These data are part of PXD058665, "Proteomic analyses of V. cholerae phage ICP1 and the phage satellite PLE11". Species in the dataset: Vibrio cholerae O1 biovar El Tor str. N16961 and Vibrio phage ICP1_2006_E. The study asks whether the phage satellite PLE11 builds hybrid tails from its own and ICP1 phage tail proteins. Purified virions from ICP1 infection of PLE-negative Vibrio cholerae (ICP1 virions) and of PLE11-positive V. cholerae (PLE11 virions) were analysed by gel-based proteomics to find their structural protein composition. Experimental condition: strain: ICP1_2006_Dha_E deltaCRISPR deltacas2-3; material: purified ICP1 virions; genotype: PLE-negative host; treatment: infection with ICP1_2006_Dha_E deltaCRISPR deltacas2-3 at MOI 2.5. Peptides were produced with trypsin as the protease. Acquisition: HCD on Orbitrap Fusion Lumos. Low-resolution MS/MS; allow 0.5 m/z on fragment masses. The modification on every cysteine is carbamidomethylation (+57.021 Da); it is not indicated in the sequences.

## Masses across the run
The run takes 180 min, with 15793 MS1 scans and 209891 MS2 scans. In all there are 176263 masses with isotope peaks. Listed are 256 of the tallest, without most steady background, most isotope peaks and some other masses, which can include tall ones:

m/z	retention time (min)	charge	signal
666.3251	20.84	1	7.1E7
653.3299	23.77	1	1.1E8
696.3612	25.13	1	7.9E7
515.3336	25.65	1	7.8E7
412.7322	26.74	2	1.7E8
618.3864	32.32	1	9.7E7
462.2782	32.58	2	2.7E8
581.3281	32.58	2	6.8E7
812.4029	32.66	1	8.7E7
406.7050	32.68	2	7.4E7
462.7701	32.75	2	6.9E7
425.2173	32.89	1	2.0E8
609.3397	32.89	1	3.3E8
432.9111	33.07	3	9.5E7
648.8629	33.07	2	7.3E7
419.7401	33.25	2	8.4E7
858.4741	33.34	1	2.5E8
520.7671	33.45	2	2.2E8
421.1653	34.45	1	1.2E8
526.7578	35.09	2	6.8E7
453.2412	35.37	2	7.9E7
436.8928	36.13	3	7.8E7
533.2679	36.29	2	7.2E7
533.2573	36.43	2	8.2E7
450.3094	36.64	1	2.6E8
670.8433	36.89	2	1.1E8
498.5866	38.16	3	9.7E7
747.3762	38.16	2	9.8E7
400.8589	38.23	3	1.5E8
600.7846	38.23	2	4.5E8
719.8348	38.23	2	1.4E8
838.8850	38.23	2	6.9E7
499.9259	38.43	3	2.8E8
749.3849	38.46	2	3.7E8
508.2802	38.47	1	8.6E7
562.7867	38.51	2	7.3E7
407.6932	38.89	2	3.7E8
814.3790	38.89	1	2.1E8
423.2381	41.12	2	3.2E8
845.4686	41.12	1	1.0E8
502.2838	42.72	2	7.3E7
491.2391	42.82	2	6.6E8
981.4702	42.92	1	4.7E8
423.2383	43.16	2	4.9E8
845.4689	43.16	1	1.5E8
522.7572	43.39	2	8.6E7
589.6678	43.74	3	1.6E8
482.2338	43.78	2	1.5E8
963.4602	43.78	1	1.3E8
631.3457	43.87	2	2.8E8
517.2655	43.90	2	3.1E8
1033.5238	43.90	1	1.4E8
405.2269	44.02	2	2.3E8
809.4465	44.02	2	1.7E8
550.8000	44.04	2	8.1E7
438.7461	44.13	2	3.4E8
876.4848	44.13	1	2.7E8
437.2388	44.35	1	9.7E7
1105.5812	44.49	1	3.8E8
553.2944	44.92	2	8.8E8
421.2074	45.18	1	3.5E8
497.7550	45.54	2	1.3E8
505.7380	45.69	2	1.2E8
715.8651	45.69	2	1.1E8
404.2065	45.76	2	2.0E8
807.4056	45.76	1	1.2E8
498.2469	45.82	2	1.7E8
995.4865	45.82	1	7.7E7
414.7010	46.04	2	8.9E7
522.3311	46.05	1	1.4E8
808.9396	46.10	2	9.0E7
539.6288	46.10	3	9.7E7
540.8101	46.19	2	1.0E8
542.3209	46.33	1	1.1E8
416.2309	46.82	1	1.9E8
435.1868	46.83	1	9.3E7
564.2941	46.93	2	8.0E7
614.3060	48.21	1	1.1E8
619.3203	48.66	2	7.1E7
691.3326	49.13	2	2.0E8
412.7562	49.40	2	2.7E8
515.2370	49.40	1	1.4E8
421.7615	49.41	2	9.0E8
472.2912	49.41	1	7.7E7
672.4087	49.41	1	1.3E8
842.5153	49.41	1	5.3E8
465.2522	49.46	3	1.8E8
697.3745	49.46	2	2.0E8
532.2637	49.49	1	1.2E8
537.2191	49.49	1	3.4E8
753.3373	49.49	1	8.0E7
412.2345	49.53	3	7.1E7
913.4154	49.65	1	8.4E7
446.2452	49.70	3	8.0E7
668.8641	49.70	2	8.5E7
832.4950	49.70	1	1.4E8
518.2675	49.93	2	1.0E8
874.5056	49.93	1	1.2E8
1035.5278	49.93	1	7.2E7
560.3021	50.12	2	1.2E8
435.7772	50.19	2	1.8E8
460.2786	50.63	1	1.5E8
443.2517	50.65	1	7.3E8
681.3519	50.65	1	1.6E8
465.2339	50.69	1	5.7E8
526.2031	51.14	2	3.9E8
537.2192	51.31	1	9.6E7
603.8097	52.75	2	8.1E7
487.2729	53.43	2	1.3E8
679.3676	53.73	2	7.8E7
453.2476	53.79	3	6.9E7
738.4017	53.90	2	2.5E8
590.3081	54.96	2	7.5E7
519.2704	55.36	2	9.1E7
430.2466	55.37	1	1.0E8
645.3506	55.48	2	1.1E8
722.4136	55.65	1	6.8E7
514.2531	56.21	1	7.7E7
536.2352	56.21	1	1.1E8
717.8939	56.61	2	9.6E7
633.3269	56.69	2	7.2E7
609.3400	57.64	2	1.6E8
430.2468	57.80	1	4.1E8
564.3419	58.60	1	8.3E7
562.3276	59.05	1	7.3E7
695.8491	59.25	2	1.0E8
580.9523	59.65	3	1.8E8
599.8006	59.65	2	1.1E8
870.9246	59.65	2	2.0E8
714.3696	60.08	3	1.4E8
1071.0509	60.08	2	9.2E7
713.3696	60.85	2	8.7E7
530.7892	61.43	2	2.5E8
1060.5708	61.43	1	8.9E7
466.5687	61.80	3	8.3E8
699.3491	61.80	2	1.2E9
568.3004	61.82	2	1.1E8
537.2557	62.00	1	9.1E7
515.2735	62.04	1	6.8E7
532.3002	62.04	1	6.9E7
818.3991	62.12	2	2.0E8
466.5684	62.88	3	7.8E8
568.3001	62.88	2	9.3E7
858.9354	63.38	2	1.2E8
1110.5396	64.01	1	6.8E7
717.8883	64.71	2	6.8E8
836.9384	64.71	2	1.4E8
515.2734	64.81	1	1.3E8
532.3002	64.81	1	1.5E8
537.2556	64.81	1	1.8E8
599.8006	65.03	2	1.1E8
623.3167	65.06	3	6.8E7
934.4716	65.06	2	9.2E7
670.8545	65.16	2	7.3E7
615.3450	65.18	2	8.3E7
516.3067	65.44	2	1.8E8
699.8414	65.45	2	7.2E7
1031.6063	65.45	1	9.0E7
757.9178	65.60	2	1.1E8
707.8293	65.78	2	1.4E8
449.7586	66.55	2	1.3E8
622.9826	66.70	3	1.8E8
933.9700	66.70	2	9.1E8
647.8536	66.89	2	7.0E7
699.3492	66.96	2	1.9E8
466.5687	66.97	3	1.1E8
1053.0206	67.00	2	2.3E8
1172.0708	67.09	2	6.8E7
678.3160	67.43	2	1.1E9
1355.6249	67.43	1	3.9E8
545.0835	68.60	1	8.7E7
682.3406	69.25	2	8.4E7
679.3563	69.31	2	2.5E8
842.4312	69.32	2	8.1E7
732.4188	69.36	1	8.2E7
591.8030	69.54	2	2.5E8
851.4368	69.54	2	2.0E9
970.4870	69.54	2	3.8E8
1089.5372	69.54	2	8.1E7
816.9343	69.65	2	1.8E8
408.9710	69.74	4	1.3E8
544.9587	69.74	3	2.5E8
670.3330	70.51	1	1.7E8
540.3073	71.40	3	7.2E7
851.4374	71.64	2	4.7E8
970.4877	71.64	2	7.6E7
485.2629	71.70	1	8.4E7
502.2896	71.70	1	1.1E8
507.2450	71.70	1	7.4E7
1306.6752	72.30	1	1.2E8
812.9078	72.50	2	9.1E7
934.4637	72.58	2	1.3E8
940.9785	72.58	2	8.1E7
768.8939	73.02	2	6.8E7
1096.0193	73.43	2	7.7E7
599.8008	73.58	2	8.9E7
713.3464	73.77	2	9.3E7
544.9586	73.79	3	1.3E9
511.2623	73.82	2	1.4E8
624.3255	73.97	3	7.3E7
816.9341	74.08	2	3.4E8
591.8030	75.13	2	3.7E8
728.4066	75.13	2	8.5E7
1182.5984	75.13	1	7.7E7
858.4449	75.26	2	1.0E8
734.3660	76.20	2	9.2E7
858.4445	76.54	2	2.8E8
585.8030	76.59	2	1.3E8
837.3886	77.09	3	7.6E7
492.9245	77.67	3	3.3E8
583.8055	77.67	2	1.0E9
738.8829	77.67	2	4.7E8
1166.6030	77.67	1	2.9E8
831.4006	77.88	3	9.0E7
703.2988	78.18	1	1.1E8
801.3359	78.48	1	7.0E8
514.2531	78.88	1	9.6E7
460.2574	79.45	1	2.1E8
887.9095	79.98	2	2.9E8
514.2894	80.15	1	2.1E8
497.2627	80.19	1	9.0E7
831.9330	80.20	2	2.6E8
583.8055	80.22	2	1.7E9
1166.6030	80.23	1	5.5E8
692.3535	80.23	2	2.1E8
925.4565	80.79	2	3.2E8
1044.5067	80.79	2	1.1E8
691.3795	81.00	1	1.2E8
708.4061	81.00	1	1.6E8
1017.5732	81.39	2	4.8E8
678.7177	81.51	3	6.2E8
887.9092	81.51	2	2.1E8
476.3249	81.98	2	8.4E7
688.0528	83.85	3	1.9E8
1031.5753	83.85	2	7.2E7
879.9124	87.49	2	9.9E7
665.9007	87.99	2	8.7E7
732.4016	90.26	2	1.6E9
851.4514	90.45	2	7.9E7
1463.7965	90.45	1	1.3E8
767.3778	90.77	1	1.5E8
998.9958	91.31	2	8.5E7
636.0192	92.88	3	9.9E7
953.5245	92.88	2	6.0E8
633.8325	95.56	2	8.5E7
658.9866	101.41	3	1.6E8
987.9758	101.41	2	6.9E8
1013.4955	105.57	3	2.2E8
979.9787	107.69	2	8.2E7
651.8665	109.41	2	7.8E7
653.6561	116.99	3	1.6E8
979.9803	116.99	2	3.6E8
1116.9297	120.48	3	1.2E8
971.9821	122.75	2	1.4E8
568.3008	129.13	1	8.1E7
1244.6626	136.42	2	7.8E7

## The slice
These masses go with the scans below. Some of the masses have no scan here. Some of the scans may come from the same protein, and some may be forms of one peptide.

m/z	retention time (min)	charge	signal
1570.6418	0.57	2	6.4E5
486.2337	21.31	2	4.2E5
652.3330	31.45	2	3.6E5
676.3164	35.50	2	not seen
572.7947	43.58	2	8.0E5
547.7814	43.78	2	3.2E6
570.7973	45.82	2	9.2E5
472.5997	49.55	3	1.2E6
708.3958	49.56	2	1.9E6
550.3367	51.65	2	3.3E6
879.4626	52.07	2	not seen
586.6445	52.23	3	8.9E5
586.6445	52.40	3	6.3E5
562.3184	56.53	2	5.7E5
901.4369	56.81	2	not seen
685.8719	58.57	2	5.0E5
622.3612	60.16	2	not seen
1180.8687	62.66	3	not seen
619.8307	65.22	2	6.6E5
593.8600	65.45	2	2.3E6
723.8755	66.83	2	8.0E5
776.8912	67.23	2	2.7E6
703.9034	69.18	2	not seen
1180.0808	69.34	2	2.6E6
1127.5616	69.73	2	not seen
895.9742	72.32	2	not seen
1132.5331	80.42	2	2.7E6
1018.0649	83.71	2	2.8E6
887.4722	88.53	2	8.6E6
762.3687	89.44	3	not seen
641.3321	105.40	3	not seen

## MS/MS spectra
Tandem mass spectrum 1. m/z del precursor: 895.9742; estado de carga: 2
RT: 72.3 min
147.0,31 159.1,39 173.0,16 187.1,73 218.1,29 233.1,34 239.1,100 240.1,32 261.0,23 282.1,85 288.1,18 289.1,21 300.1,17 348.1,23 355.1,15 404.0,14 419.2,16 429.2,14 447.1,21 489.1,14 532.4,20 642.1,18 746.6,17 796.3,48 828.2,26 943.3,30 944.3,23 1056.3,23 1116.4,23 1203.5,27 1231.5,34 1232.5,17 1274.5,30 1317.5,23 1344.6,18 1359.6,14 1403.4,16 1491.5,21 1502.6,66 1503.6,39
Assignments:
- y1+, 147.0
- a2+, 159.1
- b2+, 187.1
- y2+, 218.1
- b3-H2O+, 282.1
- y3+, 289.1
- b3+, 300.1
- y4+, 404.0
- a4+, 419.2
- b4-H2O+, 429.2
- b4+, 447.1
- y13++, 746.6
- y10+, 1116.4
- y11+, 1231.5
- y11+ isotope, 1232.5
- b11+, 1274.5
- y12+, 1344.6
- a12+, 1359.6
- y13+, 1491.5
- b13+, 1502.6
- b13+ isotope, 1503.6
First choice: VSLFIDADREQIDAAK
Probability correct: 99%
Other possibilities: n/a
Source protein: Pyridoxine 5'-phosphate synthase (pdxJ, Q9KPB5, Vibrio cholerae)

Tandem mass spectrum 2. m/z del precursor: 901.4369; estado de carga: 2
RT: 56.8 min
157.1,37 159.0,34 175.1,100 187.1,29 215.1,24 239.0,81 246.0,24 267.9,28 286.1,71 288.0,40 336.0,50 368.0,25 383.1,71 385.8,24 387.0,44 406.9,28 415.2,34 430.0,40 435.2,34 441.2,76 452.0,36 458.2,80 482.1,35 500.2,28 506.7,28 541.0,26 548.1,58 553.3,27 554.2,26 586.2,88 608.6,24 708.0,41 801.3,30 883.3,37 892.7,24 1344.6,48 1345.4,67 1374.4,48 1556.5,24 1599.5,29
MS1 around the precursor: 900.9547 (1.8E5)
Assignments:
- y1-H2O+, 157.1
- y1+, 175.1
- y2+, 246.0
- y8++ or a4+, 430.0
- b4-NH3+, 441.2
- b4+, 458.2
- y6+, 586.2
- b11++, 608.6
- precursor-H2O++, 892.7
- y13+, 1344.6
- b15+, 1556.5
First choice: RGEDGIEEGCLSVPGAR
Probability correct: 90%
Other possibilities: n/a
Source protein: Peptide deformylase 1 (def1, Q9KVU3, Vibrio cholerae)

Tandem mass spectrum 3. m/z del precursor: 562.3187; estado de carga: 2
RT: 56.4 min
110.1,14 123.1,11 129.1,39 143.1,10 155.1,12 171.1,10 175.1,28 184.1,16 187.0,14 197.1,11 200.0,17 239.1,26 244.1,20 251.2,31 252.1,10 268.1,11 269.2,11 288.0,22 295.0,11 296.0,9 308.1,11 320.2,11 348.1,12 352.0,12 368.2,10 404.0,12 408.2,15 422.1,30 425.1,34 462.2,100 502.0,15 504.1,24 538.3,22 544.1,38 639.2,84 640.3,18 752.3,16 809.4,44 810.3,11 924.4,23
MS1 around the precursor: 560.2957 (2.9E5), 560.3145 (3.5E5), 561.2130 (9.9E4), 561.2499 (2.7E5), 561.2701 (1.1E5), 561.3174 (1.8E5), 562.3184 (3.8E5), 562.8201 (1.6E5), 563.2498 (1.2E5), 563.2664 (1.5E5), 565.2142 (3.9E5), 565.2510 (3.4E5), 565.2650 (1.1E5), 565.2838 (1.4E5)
Assignments:
- imm H, 110.1
- b2+, 129.1
- y1+, 175.1
- b3+, 200.0
- y2+, 288.0
- y5++, 320.2
- y3-NH3+, 408.2
- y3+, 425.1
- y4+, 538.3
- y5+, 639.2
- y5+ isotope, 640.3
- y6+, 752.3
- y7+, 809.4
- y7+ isotope, 810.3
- y8+, 924.4
First choice: AGADGITIHLR
Probability correct: 99%
Other possibilities: n/a
Source protein: Pyridoxine 5'-phosphate synthase (pdxJ, Q9KPB5, Vibrio cholerae)

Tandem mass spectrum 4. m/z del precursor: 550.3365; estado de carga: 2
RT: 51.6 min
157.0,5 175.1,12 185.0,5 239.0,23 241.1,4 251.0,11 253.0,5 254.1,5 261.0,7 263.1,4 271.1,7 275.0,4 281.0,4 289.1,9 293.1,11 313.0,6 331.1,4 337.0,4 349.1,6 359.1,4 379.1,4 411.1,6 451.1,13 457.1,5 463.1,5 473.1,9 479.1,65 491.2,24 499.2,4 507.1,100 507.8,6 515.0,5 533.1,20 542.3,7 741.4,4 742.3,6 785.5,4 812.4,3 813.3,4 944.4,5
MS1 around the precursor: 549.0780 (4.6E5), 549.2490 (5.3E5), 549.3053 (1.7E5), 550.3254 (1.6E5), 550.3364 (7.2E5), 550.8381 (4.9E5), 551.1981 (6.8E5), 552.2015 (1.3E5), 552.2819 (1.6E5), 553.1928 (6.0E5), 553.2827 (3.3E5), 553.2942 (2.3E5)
Assignments:
- y1-H2O+, 157.0
- y1+, 175.1
- y2+, 331.1
First choice: GTIAIEAIRR
Probability correct: 55%
Other possibilities: n/a
Source protein: Uncharacterized protein ORF127 (ORF127, F1D1F0, Vibrio phage ICP1), if the peptide is right

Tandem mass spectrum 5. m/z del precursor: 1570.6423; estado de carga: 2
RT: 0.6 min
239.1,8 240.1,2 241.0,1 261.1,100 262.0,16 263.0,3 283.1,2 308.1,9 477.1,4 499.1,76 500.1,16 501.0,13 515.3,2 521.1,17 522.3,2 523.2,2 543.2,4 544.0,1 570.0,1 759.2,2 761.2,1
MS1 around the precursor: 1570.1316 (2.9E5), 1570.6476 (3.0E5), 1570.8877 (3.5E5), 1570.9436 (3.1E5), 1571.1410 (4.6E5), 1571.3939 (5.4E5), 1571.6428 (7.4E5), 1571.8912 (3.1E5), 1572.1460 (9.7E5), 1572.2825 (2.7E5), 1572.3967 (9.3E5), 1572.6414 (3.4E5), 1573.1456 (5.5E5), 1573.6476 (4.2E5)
Assignments: no ion series assigned
First choice: unknown

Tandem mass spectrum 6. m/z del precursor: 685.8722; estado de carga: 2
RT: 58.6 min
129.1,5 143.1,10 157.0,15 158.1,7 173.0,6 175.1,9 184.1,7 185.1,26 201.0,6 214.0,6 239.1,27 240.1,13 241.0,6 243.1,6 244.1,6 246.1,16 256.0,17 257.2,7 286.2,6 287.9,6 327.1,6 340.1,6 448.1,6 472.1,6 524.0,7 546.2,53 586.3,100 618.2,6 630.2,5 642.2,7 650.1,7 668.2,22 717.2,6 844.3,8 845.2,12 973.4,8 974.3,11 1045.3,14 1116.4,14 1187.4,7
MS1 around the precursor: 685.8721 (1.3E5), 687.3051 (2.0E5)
Assignments:
- a2+ or y1-H2O+, 157.0
- y1+, 175.1
- b2+, 185.1
- b3-NH3+, 239.1
- y2+, 246.1
- b3+, 256.0
- b4+, 327.1
- y7+, 844.3
- y8+, 973.4
First choice: ALAAAEQVELEAR
Probability correct: 99%
Other possibilities: n/a
Source protein: Peptidase B (pepB, Q9KTX5, Vibrio cholerae)

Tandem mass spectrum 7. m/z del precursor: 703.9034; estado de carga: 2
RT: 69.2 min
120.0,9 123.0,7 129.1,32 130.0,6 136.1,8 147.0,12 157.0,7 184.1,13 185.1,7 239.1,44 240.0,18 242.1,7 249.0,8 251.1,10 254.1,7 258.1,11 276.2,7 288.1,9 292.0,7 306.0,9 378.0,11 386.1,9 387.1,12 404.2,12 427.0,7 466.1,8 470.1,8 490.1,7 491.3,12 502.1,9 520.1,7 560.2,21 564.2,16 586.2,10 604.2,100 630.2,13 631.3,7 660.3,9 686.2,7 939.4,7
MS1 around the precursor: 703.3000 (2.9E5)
Assignments:
- imm F, 120.0
- y1-H2O+, 129.1
- y1+, 147.0
- y2-H2O+, 258.1
- y2+, 276.2
- y3-H2O+, 386.1
- y3-NH3+, 387.1
- y3+, 404.2
- y5+ or b6-H2O+, 630.2
First choice: KSALTFEIIQEK
Probability correct: 90%
Other possibilities: n/a
Source protein: Cyclic GMP-AMP synthase (dncV, Q9KVG7, Vibrio cholerae)

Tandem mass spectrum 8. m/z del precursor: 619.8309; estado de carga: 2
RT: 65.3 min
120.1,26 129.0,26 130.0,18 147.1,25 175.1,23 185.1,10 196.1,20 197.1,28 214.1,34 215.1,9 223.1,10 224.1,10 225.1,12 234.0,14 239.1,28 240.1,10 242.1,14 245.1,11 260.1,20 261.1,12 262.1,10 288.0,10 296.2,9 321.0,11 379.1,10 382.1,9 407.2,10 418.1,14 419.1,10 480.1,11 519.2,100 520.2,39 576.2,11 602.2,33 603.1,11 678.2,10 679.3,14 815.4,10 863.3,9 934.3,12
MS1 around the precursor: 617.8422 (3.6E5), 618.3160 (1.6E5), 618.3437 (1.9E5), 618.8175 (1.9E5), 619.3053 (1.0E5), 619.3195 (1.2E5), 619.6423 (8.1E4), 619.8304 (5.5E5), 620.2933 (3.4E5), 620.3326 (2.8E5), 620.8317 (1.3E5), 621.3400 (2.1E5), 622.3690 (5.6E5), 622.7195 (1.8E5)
Assignments:
- imm F, 120.1
- y1-H2O+, 129.0
- y1+, 147.1
- a2+, 214.1
- b2-NH3+, 225.1
- b2+, 242.1
- y2+, 260.1
- b3-NH3+, 296.2
- y3+, 407.2
- y4-NH3+, 519.2
- y4-NH3+ isotope, 520.2
- y6+, 678.2
- b8-NH3+, 815.4
First choice: QLATM(+15.99)AAEFIK
Probability correct: 99%
Other possibilities: n/a
Source protein: Peptidase B (pepB, Q9KTX5, Vibrio cholerae)

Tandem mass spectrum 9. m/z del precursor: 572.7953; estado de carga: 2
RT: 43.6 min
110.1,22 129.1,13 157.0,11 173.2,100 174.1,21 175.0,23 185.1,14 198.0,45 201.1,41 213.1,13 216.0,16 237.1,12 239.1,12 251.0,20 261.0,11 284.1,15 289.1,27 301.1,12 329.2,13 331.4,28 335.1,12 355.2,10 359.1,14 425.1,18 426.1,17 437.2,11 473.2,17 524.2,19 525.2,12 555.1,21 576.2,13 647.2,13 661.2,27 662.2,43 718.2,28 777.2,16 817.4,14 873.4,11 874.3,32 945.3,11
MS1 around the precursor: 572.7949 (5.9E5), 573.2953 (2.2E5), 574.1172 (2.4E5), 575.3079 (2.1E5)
Assignments:
- imm H, 110.1
- y1-H2O+, 157.0
- a2+, 173.2
- y1+, 175.0
- b2+, 201.1
- y5++, 331.4
- y3+, 425.1
- y7++, 437.2
- y4+, 524.2
- y5+, 661.2
- y7+, 873.4
First choice: SLAPDHVSYR
Probability correct: 99%
Other possibilities: n/a
Source protein: Peptidase B (pepB, Q9KTX5, Vibrio cholerae)

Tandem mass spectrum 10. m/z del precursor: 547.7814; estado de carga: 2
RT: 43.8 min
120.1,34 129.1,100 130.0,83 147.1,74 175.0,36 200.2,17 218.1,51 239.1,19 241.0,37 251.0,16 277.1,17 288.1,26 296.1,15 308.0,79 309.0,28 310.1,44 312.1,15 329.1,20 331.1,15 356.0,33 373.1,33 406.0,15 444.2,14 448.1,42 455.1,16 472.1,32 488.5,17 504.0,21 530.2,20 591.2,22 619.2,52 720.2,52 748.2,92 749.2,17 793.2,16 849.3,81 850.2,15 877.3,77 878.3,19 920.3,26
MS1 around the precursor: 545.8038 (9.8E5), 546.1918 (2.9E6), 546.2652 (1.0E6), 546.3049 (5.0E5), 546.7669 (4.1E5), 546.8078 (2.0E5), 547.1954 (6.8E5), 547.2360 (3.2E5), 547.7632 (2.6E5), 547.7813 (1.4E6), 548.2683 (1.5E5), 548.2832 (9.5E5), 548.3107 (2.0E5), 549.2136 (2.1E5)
Assignments:
- imm F, 120.1
- y1-H2O+, 129.1
- y1+, 147.1
- y2-H2O+, 200.2
- y2+, 218.1
- b2-NH3+, 241.0
- b5++, 310.1
- y5++, 312.1
- y3-H2O+, 329.1
- b3-NH3+, 356.0
- b3+, 373.1
- a4+, 444.2
- b4-NH3+, 455.1
- b4+, 472.1
- b5+, 619.2
- b6+, 748.2
- b6+ isotope, 749.2
- b7+, 877.3
- b7+ isotope, 878.3
First choice: TRDVFEEAK
Probability correct: 99%
Other possibilities: n/a
Source protein: Cyclic GMP-AMP synthase (dncV, Q9KVG7, Vibrio cholerae)

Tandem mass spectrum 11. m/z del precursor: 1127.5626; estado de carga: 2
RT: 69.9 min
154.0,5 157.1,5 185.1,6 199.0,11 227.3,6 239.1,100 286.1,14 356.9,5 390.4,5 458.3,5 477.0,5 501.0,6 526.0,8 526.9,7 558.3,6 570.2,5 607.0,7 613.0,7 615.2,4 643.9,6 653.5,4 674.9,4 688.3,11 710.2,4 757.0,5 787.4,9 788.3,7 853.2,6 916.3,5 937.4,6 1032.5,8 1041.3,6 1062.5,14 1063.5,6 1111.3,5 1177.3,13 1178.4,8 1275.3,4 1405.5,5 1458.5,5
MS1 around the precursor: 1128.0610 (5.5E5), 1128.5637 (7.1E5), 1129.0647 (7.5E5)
Assignments: no ion series assigned
First choice: unidentified

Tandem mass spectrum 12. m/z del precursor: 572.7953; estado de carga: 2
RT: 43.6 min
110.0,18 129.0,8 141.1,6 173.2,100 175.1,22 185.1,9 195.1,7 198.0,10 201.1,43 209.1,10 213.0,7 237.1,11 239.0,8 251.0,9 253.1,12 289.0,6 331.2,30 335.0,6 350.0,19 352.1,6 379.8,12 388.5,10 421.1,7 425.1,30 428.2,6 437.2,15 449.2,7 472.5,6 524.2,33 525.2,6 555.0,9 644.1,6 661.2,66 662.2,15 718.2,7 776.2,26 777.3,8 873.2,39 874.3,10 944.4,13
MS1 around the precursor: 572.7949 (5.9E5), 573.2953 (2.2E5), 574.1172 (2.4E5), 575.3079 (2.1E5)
Same precursor as scan 9 and at about the same time. The peaks in common include that scan's b2+, y1+, y3+, y4+, y5+, y5++, y7+ and y7++.
Assignments:
- imm H, 110.0
- a2+, 173.2
- y1+, 175.1
- b2+, 201.1
- y5++, 331.2
- y6-H2O++, 379.8
- y6++, 388.5
- y3+, 425.1
- y7-H2O++, 428.2
- y7++, 437.2
- y8++, 472.5
- y4+, 524.2
- y4+ isotope, 525.2
- y5-NH3+, 644.1
- y5+, 661.2
- y5+ isotope, 662.2
- y6+, 776.2
- y6+ isotope, 777.3
- y7+, 873.2
- y7+ isotope, 874.3
- y8+, 944.4
First choice: SLAPDHVSYR
Probability correct: 99%
Other possibilities: n/a
Source protein: Peptidase B (pepB, Q9KTX5, Vibrio cholerae)

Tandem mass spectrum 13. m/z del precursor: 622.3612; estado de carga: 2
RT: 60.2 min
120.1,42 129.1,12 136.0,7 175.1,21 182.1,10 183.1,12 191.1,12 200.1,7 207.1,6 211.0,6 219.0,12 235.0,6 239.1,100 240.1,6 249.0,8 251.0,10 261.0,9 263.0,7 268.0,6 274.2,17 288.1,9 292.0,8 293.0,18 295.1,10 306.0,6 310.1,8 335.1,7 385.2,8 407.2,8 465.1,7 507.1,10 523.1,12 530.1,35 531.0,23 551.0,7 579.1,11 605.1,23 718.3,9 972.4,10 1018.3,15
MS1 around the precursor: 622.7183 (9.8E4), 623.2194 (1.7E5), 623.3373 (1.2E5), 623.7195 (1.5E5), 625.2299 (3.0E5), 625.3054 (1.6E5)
Assignments: no ion series assigned
First choice: no peptide assigned

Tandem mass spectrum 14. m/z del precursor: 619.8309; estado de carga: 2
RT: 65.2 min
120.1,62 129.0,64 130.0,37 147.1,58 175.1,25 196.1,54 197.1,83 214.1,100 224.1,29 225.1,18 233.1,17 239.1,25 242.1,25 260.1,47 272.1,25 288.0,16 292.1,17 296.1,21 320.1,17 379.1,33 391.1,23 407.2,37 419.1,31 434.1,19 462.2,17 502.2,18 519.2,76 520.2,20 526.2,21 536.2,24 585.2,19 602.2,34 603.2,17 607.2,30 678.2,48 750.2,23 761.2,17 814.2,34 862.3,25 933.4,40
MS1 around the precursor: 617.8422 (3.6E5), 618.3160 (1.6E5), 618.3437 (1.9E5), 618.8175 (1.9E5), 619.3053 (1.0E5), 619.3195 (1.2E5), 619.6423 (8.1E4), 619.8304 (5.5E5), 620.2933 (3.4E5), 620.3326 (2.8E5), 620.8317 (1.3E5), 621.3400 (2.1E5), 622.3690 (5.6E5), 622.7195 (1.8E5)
The same precursor as scan 8 and at about the same time. The peaks in common include that scan's b2+, y1+, y2+, y3+ and y6+.
Assignments:
- imm F, 120.1
- y1-H2O+, 129.0
- y1+, 147.1
- a2+, 214.1
- b2-H2O+, 224.1
- b2+, 242.1
- y2+, 260.1
- b3-NH3+, 296.1
- y3+, 407.2
- y4-NH3+, 519.2
- y4-NH3+ isotope, 520.2
- y4+, 536.2
- y5+, 607.2
- y6+, 678.2
First choice: QLATM(+15.99)AAEFIK
Probability correct: 99%
Other possibilities: n/a
Source protein: Peptidase B (pepB, Q9KTX5, Vibrio cholerae)

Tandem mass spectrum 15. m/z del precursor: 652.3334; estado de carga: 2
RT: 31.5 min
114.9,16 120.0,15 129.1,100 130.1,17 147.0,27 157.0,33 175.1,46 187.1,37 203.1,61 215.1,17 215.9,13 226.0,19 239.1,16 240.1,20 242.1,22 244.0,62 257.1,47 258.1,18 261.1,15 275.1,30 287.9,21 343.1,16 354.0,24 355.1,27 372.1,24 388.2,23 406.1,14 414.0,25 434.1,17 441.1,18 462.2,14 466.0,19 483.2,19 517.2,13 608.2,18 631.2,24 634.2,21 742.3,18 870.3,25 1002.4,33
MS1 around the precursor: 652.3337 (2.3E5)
Assignments:
- y1-H2O+, 129.1
- y1+, 147.0
- a2+, 175.1
- b2+, 203.1
- y2-H2O+, 257.1
- y2+, 275.1
- y3+, 388.2
- y4+, 517.2
- y5+, 631.2
- y6-NH3+, 742.3
- y8+, 1002.4
First choice: SDVDQQNELKK
Probability correct: 99%
Other possibilities: n/a
Source protein: Pyridoxine 5'-phosphate synthase (pdxJ, Q9KPB5, Vibrio cholerae)

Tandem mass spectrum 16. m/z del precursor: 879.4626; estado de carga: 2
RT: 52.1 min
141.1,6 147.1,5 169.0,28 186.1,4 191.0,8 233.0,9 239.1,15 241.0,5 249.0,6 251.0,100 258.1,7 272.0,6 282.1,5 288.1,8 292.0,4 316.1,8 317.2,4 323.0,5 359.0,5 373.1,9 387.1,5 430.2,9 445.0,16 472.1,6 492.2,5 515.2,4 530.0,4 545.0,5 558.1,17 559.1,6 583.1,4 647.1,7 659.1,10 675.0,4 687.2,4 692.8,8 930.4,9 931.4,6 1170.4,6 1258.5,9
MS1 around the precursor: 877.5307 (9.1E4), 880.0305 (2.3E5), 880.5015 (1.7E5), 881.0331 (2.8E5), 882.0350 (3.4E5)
Assignments:
- y1+, 147.1
- y2-H2O+, 258.1
- b3+, 282.1
- y3+, 373.1
- a5+, 472.1
- y6+, 659.1
- y9+, 930.4
- y9+ isotope, 931.4
- y12+, 1258.5
First choice: ALPAFAQEPSSASKPEK
Probability correct: 90%
Other possibilities: n/a
Source protein: Cyclic GMP-AMP synthase (dncV, Q9KVG7, Vibrio cholerae)

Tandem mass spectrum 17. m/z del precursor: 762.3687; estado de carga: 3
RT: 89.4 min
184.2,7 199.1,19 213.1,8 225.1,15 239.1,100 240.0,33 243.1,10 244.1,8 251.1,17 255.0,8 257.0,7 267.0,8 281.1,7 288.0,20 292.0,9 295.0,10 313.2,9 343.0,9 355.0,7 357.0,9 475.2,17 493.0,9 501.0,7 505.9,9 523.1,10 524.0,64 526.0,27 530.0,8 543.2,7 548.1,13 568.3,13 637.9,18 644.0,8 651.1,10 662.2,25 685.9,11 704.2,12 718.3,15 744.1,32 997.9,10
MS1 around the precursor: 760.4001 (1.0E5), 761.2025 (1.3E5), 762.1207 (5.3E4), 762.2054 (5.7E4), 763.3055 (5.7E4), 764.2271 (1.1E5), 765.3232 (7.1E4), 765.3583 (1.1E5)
Assignments: no ion series assigned
First choice: no peptide assigned

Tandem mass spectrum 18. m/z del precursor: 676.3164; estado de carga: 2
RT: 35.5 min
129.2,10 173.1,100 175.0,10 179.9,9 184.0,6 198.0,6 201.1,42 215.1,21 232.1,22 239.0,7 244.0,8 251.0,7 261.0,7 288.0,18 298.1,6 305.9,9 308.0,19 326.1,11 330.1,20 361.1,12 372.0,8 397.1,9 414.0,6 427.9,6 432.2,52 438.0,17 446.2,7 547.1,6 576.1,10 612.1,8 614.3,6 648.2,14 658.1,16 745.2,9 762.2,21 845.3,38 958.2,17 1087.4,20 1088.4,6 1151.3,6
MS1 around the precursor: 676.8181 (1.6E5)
Assignments:
- a2+, 173.1
- y1+, 175.0
- b2-NH3+, 184.0
- b2+, 201.1
- y2-NH3+, 215.1
- y2+, 232.1
- b3+, 330.1
- y3+, 361.1
- y4-H2O+, 414.0
- y4+, 432.2
- y8-H2O++, 446.2
- y5+, 547.1
- y10++, 576.1
- y6+, 648.2
- y7-NH3+, 745.2
- y7+, 762.2
- y10+, 1151.3
First choice: TVEIM(+15.99)NTDAEGR
Probability correct: 99%
Other possibilities: n/a
Source protein: Peptidase B (pepB, Q9KTX5, Vibrio cholerae)

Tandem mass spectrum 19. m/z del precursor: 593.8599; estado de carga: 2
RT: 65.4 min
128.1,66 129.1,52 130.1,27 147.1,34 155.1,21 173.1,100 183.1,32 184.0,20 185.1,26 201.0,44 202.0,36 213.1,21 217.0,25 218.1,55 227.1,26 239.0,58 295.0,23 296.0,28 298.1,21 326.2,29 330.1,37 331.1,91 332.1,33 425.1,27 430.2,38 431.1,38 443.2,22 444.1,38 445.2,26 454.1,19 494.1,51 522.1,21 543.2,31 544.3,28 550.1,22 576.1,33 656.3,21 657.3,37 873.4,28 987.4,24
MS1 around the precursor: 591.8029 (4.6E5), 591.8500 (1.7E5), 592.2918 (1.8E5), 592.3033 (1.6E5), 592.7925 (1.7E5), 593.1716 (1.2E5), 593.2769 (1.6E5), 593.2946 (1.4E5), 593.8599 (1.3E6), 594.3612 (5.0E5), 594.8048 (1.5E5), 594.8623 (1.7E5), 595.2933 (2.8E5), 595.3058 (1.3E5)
Assignments:
- y1+, 147.1
- a2+, 173.1
- b2-H2O+, 183.1
- b2+, 201.0
- y2+, 218.1
- b3-NH3+, 298.1
- y3+, 331.1
- y4+, 430.2
- y5+, 543.2
- y6+, 656.3
First choice: VTNSELIVLAK
Probability correct: 99%
Other possibilities: n/a
Source protein: Cyclic GMP-AMP synthase (dncV, Q9KVG7, Vibrio cholerae)

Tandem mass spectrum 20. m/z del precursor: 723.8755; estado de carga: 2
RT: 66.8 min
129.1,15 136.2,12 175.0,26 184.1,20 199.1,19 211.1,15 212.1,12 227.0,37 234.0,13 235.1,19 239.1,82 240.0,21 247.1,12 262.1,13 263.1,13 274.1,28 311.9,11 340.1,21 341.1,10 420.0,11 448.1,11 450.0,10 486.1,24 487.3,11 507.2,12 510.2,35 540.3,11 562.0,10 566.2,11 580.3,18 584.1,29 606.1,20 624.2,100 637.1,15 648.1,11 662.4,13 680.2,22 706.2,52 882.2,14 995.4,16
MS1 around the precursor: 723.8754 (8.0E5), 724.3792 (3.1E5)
Assignments:
- y1-H2O+, 129.1
- b2+, 211.1
- y2+, 234.0
- b3+, 340.1
- y4+, 420.0
- y5+, 507.2
- b5+, 566.2
First choice: LPEILSSAESADSK
Probability correct: 90%
Other possibilities: n/a
Source protein: Cyclic GMP-AMP synthase (dncV, Q9KVG7, Vibrio cholerae)

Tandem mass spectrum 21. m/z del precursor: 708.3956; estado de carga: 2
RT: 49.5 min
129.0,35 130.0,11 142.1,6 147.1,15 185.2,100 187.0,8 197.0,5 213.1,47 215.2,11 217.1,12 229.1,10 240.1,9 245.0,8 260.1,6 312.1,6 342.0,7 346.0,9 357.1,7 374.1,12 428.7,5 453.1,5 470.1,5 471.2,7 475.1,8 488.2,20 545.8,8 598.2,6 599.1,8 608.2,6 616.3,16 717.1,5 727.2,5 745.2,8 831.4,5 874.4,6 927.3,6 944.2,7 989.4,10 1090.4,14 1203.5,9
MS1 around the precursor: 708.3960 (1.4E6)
Assignments:
- y1-H2O+, 129.0
- y1+, 147.1
- a2+, 185.2
- b2+, 213.1
- y2+, 260.1
- y3-NH3+, 357.1
- y3+, 374.1
- y7-H2O++, 428.7
- y4-H2O+, 470.1
- y4-NH3+, 471.2
- y4+, 488.2
- y9++, 545.8
- y5-H2O+, 598.2
- y5-NH3+, 599.1
- y5+, 616.3
- y6-H2O+, 727.2
- y6+, 745.2
- y7+, 874.4
- y8+, 989.4
- y9+, 1090.4
- y10+, 1203.5
First choice: LVLTDEEKNNLK
Probability correct: 99%
Other possibilities: n/a
Source protein: Cyclic GMP-AMP synthase (dncV, Q9KVG7, Vibrio cholerae)

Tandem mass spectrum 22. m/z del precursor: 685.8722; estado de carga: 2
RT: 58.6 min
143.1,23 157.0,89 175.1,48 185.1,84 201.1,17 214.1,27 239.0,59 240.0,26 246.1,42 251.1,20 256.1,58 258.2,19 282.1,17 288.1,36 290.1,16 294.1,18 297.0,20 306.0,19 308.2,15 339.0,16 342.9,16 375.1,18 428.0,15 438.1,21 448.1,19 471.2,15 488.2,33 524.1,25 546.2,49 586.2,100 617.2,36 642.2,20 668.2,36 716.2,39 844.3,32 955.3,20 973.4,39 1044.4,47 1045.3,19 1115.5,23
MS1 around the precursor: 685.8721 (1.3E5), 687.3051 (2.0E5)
Same precursor as scan 6 and at about the same time. Shared peaks include scan 6's b2+, b3+, y1+, y2+, y7+ and y8+.
Assignments:
- a2+, 157.0
- y1+, 175.1
- b2+, 185.1
- y2+, 246.1
- b3+, 256.1
- y3+, 375.1
- y4-NH3+, 471.2
- y4+, 488.2
- y5+, 617.2
- y6+, 716.2
- y7+, 844.3
- y8-H2O+, 955.3
- y8+, 973.4
- y9+, 1044.4
- y9+ isotope, 1045.3
- y10+, 1115.5
First choice: ALAAAEQVELEAR
Probability correct: 99%
Other possibilities: n/a
Source protein: Peptidase B (pepB, Q9KTX5, Vibrio cholerae)

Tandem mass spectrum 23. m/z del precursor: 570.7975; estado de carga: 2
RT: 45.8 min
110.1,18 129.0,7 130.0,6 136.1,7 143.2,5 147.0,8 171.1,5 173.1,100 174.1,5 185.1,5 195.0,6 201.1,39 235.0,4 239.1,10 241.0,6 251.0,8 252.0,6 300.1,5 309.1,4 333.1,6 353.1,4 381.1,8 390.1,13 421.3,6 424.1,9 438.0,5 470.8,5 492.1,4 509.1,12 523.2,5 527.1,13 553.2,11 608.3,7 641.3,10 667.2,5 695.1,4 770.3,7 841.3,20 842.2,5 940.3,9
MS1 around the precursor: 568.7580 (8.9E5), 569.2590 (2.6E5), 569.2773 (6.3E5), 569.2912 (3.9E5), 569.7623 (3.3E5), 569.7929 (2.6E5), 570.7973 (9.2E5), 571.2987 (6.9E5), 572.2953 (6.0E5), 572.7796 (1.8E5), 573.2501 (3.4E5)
Assignments:
- imm H, 110.1
- y1-H2O+, 129.0
- y1+, 147.0
- a2+, 173.1
- b2+, 201.1
- b3+, 300.1
- y2+, 333.1
- b4-H2O+, 353.1
- y3+, 390.1
- y7++, 421.3
- y8++, 470.8
- y4-H2O+, 509.1
- y4+, 527.1
- y5+, 641.3
- y6+, 770.3
- y7+, 841.3
- y7+ isotope, 842.2
- y8+, 940.3
First choice: SLVAENHGWK
Probability correct: 99%
Other possibilities: n/a
Source protein: Cyclic GMP-AMP synthase (dncV, Q9KVG7, Vibrio cholerae)

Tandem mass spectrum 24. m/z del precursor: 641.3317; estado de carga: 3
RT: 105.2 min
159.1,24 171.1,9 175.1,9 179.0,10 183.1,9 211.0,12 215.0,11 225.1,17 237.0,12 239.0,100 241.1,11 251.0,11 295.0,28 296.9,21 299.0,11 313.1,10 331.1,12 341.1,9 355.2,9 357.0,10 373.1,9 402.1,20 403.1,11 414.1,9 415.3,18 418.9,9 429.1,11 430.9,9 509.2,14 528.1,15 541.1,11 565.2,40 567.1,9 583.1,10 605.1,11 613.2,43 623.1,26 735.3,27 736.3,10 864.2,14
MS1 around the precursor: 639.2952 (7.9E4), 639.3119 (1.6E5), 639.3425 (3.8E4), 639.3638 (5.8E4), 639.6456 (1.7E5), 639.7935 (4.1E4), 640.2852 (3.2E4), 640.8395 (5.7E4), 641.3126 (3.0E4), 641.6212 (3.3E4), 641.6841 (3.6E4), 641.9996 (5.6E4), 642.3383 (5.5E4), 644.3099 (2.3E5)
Assignments:
- imm W, 159.1
- y1+, 175.1
- y2-NH3+, 215.0
- y3-H2O+, 313.1
- y3+, 331.1
- y4+, 402.1
- y5+, 565.2
- b11++, 623.1
- y7+, 735.3
- y7+ isotope, 736.3
- y8+, 864.2
First choice: DKDLLTEGWEGIYAVGR
Probability correct: 99%
Other possibilities: n/a
Source protein: Peptidase B (pepB, Q9KTX5, Vibrio cholerae)

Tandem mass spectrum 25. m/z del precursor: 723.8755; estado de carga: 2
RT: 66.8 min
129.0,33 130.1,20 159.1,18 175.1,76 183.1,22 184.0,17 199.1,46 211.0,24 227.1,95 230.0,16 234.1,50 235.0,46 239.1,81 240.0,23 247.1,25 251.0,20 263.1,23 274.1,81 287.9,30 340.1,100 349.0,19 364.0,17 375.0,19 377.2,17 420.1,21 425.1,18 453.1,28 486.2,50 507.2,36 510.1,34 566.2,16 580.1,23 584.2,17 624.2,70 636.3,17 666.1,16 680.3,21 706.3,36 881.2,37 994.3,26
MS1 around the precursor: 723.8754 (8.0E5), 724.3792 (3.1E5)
The same precursor as scan 20 and at about the same time. The peaks in common include that scan's b2+, b3+, b5+, y2+, y4+ and y5+.
Assignments:
- y1-H2O+, 129.0
- a2+, 183.1
- b2+, 211.0
- y2+, 234.1
- b3+, 340.1
- y3+, 349.0
- y4+, 420.1
- a4+, 425.1
- b4+, 453.1
- y5+, 507.2
- b5+, 566.2
- y6+, 636.3
- y9+, 881.2
- y10+, 994.3
First choice: LPEILSSAESADSK
Probability correct: 99%
Other possibilities: n/a
Source protein: Cyclic GMP-AMP synthase (dncV, Q9KVG7, Vibrio cholerae)

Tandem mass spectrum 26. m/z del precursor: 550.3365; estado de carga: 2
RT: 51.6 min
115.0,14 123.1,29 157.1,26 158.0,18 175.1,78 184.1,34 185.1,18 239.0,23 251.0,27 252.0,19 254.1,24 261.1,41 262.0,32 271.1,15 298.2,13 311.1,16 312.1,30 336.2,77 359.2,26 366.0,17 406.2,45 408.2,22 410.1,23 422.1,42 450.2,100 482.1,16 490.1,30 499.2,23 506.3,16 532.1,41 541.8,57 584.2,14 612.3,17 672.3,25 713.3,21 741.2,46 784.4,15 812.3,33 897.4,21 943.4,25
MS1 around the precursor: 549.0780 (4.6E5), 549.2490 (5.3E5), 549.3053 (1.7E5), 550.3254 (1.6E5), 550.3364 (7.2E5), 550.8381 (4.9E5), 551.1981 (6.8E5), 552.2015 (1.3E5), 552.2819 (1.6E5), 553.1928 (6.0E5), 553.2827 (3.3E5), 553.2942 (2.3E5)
Assignments:
- y1-H2O+, 157.1
- y1+, 175.1
- y2-NH3+, 271.1
- y3+, 359.2
- y7++, 422.1
- b4-NH3+, 482.1
- b4+, 499.2
- y5-NH3+ or a5+, 584.2
- b5+, 612.3
- b6+, 741.2
- a7+, 784.4
- b7+, 812.3
- a8+, 897.4
- y8+, 943.4
First choice: RTQIIEALR
Probability correct: 99%
Other possibilities: n/a
Source protein: GGDEF family protein (VC_A0080, Q9KN85, Vibrio cholerae)

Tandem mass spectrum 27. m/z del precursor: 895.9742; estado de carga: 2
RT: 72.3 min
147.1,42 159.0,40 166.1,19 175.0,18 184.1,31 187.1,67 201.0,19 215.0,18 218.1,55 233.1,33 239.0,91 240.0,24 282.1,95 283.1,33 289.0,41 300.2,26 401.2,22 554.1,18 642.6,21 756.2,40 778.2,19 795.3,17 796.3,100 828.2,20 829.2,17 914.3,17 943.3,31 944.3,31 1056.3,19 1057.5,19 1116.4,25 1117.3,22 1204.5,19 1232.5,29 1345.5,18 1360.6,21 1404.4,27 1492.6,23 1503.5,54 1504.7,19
The same precursor as scan 1 and at about the same time. Shared peaks include scan 1's b2+, b3+, y1+, y2+, y3+ and y10+.
Assignments:
- y1+, 147.1
- a2+, 159.0
- b2+, 187.1
- y2-NH3+, 201.0
- y2+, 218.1
- b3-H2O+, 282.1
- y3+, 289.0
- b3+, 300.2
- y10+, 1116.4
- y10+ isotope, 1117.3
First choice: VSLFIDADREQIDAAK
Probability correct: 90%
Other possibilities: n/a
Source protein: Pyridoxine 5'-phosphate synthase (pdxJ, Q9KPB5, Vibrio cholerae)

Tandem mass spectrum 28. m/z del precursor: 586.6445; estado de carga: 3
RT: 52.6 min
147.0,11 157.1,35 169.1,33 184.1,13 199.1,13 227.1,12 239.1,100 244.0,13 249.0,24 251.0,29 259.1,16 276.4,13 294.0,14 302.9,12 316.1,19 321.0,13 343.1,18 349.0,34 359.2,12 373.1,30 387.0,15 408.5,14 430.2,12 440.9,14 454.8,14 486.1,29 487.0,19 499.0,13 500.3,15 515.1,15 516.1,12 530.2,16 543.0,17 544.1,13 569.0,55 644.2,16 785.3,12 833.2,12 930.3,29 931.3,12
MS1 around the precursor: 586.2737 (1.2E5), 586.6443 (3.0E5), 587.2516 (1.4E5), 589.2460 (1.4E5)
Same neutral mass as scan 16, at another charge and at about the same time. Recurring here: scan 16's y1+, y3+ and y9+.
Assignments:
- y1+, 147.0
- a2+, 157.1
- y2-NH3+, 259.1
- y3+, 373.1
- b5+, 500.3
- y10++, 530.2
- y8+, 833.2
- y9+, 930.3
- y9+ isotope, 931.3
First choice: ALPAFAQEPSSASKPEK
Probability correct: 99%
Other possibilities: n/a
Source protein: Cyclic GMP-AMP synthase (dncV, Q9KVG7, Vibrio cholerae)

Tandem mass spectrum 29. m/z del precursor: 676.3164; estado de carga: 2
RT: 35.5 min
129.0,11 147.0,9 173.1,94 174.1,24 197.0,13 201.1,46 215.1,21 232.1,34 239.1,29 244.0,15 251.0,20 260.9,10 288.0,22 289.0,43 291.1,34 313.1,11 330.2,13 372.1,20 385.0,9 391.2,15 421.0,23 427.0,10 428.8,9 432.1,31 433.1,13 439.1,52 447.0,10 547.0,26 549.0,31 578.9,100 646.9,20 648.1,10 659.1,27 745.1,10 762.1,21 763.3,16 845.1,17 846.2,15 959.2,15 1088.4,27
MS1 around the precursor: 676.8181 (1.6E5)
Same precursor as scan 18 and at about the same time. Recurring here: scan 18's b2+, b3+, y2+, y4+, y5+, y6+ and y7+.
Assignments:
- a2+, 173.1
- b2+, 201.1
- y2-NH3+, 215.1
- y2+, 232.1
- b3+, 330.2
- y4+, 432.1
- y5+, 547.0
- y6+, 648.1
- y7+, 762.1
First choice: TVEIM(+15.99)NTDAEGR
Probability correct: 99%
Other possibilities: n/a
Source protein: Peptidase B (pepB, Q9KTX5, Vibrio cholerae)

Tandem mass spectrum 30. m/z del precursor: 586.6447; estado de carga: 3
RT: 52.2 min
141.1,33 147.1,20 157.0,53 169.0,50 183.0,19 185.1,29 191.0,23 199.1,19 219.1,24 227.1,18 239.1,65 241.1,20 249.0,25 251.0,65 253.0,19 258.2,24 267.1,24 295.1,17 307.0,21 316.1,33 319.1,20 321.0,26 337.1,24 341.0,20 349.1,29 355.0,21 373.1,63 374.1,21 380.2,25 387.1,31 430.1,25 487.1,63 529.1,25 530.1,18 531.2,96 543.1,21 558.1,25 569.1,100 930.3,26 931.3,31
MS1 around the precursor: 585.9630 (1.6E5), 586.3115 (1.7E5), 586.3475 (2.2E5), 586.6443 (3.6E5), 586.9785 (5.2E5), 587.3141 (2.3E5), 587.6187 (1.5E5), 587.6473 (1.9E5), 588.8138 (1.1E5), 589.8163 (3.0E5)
Same precursor as scan 28 and at about the same time. Shared peaks include that scan's y1+, y3+ and y9+.
Assignments:
- y1+, 147.1
- a2+, 157.0
- b2+, 185.1
- y4++ or b5++, 251.0
- y2-H2O+, 258.2
- y3+, 373.1
- y3+ isotope, 374.1
- y9+, 930.3
First choice: ALPAFAQEPSSASKPEK
Probability correct: 99%
Other possibilities: n/a
Source protein: Cyclic GMP-AMP synthase (dncV, Q9KVG7, Vibrio cholerae)

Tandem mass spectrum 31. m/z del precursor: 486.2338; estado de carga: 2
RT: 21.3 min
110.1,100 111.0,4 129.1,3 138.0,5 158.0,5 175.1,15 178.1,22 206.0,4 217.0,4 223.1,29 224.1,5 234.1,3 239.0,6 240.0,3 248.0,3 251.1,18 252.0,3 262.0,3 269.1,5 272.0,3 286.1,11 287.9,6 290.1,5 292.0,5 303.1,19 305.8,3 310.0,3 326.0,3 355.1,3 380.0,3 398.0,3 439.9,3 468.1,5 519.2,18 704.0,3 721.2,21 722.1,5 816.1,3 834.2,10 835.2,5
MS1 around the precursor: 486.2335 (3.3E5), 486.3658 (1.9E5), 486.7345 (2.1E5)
Assignments:
- y1-NH3+, 158.0
- y1+, 175.1
- a2+, 223.1
- b2+, 251.1
- y2-NH3+, 286.1
- y2+, 303.1
- a3+, 310.0
- y4+, 519.2
- y6+, 721.2
- y6+ isotope, 722.1
- y7+, 834.2
- y7+ isotope, 835.2
First choice: HLSDSEQR
Probability correct: 99%
Other possibilities: n/a
Source protein: Cyclic GMP-AMP synthase (dncV, Q9KVG7, Vibrio cholerae)

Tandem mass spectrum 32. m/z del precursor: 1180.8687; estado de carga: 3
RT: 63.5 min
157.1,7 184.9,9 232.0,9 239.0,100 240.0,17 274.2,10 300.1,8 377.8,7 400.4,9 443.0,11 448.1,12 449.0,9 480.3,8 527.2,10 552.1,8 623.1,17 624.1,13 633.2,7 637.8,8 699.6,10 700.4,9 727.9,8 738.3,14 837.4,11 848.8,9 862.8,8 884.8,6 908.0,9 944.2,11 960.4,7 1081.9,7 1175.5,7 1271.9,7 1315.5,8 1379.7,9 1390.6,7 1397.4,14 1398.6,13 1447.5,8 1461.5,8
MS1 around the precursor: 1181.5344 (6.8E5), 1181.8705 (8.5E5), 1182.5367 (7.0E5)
Assignments: no ion series assigned
First choice: unknown

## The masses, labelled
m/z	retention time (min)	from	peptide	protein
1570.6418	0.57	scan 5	not assigned	-
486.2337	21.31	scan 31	HLSDSEQR	dncV
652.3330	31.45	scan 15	SDVDQQNELKK	pdxJ
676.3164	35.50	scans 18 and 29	TVEIM(+15.99)NTDAEGR	pepB
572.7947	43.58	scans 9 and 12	SLAPDHVSYR	pepB
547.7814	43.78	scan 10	TRDVFEEAK	dncV
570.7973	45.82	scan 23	SLVAENHGWK	dncV
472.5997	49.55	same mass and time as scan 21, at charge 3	LVLTDEEKNNLK	dncV
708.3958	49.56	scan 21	LVLTDEEKNNLK	dncV
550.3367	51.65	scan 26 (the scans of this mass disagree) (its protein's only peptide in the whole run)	RTQIIEALR	GGDEF family protein (Q9KN85) (rests on one peptide)
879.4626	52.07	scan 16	ALPAFAQEPSSASKPEK	dncV
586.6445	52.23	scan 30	ALPAFAQEPSSASKPEK	dncV
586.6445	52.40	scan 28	ALPAFAQEPSSASKPEK	dncV
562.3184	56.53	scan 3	AGADGITIHLR	pdxJ
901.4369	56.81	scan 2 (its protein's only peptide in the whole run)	RGEDGIEEGCLSVPGAR	def1 (rests on one peptide)
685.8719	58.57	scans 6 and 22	ALAAAEQVELEAR	pepB
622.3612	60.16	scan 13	not assigned	-
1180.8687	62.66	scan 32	not assigned	-
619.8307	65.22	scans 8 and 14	QLATM(+15.99)AAEFIK	pepB
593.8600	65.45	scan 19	VTNSELIVLAK	dncV
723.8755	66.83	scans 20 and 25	LPEILSSAESADSK	dncV
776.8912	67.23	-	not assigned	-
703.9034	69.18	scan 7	KSALTFEIIQEK	dncV
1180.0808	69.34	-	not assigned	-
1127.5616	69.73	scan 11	not assigned	-
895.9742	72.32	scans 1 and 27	VSLFIDADREQIDAAK	pdxJ
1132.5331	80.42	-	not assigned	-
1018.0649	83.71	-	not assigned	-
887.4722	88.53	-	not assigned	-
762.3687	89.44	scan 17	not assigned	-
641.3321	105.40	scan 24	DKDLLTEGWEGIYAVGR	pepB

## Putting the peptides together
- Scans 1, 3, 15 and 27: 3 peptides of Pyridoxine 5'-phosphate synthase (pdxJ, Q9KPB5, Vibrio cholerae). These scans cover residues 37-47, 130-145 and 164-174 of its 243 residues.
- Scans 6, 8, 9, 12, 14, 18, 22, 24 and 29: 5 peptides of Peptidase B (pepB, Q9KTX5, Vibrio cholerae). These scans cover residues 91-103, 125-145, 149-165 and 270-281 of its 429 residues.
- Scans 7, 10, 16, 19, 20, 21, 23, 25, 28, 30 and 31: 8 peptides of Cyclic GMP-AMP synthase (dncV, Q9KVG7, Vibrio cholerae). These scans cover residues 22-33, 43-51, 59-70, 78-85, 164-173, 373-386 and 401-428 of its 436 residues.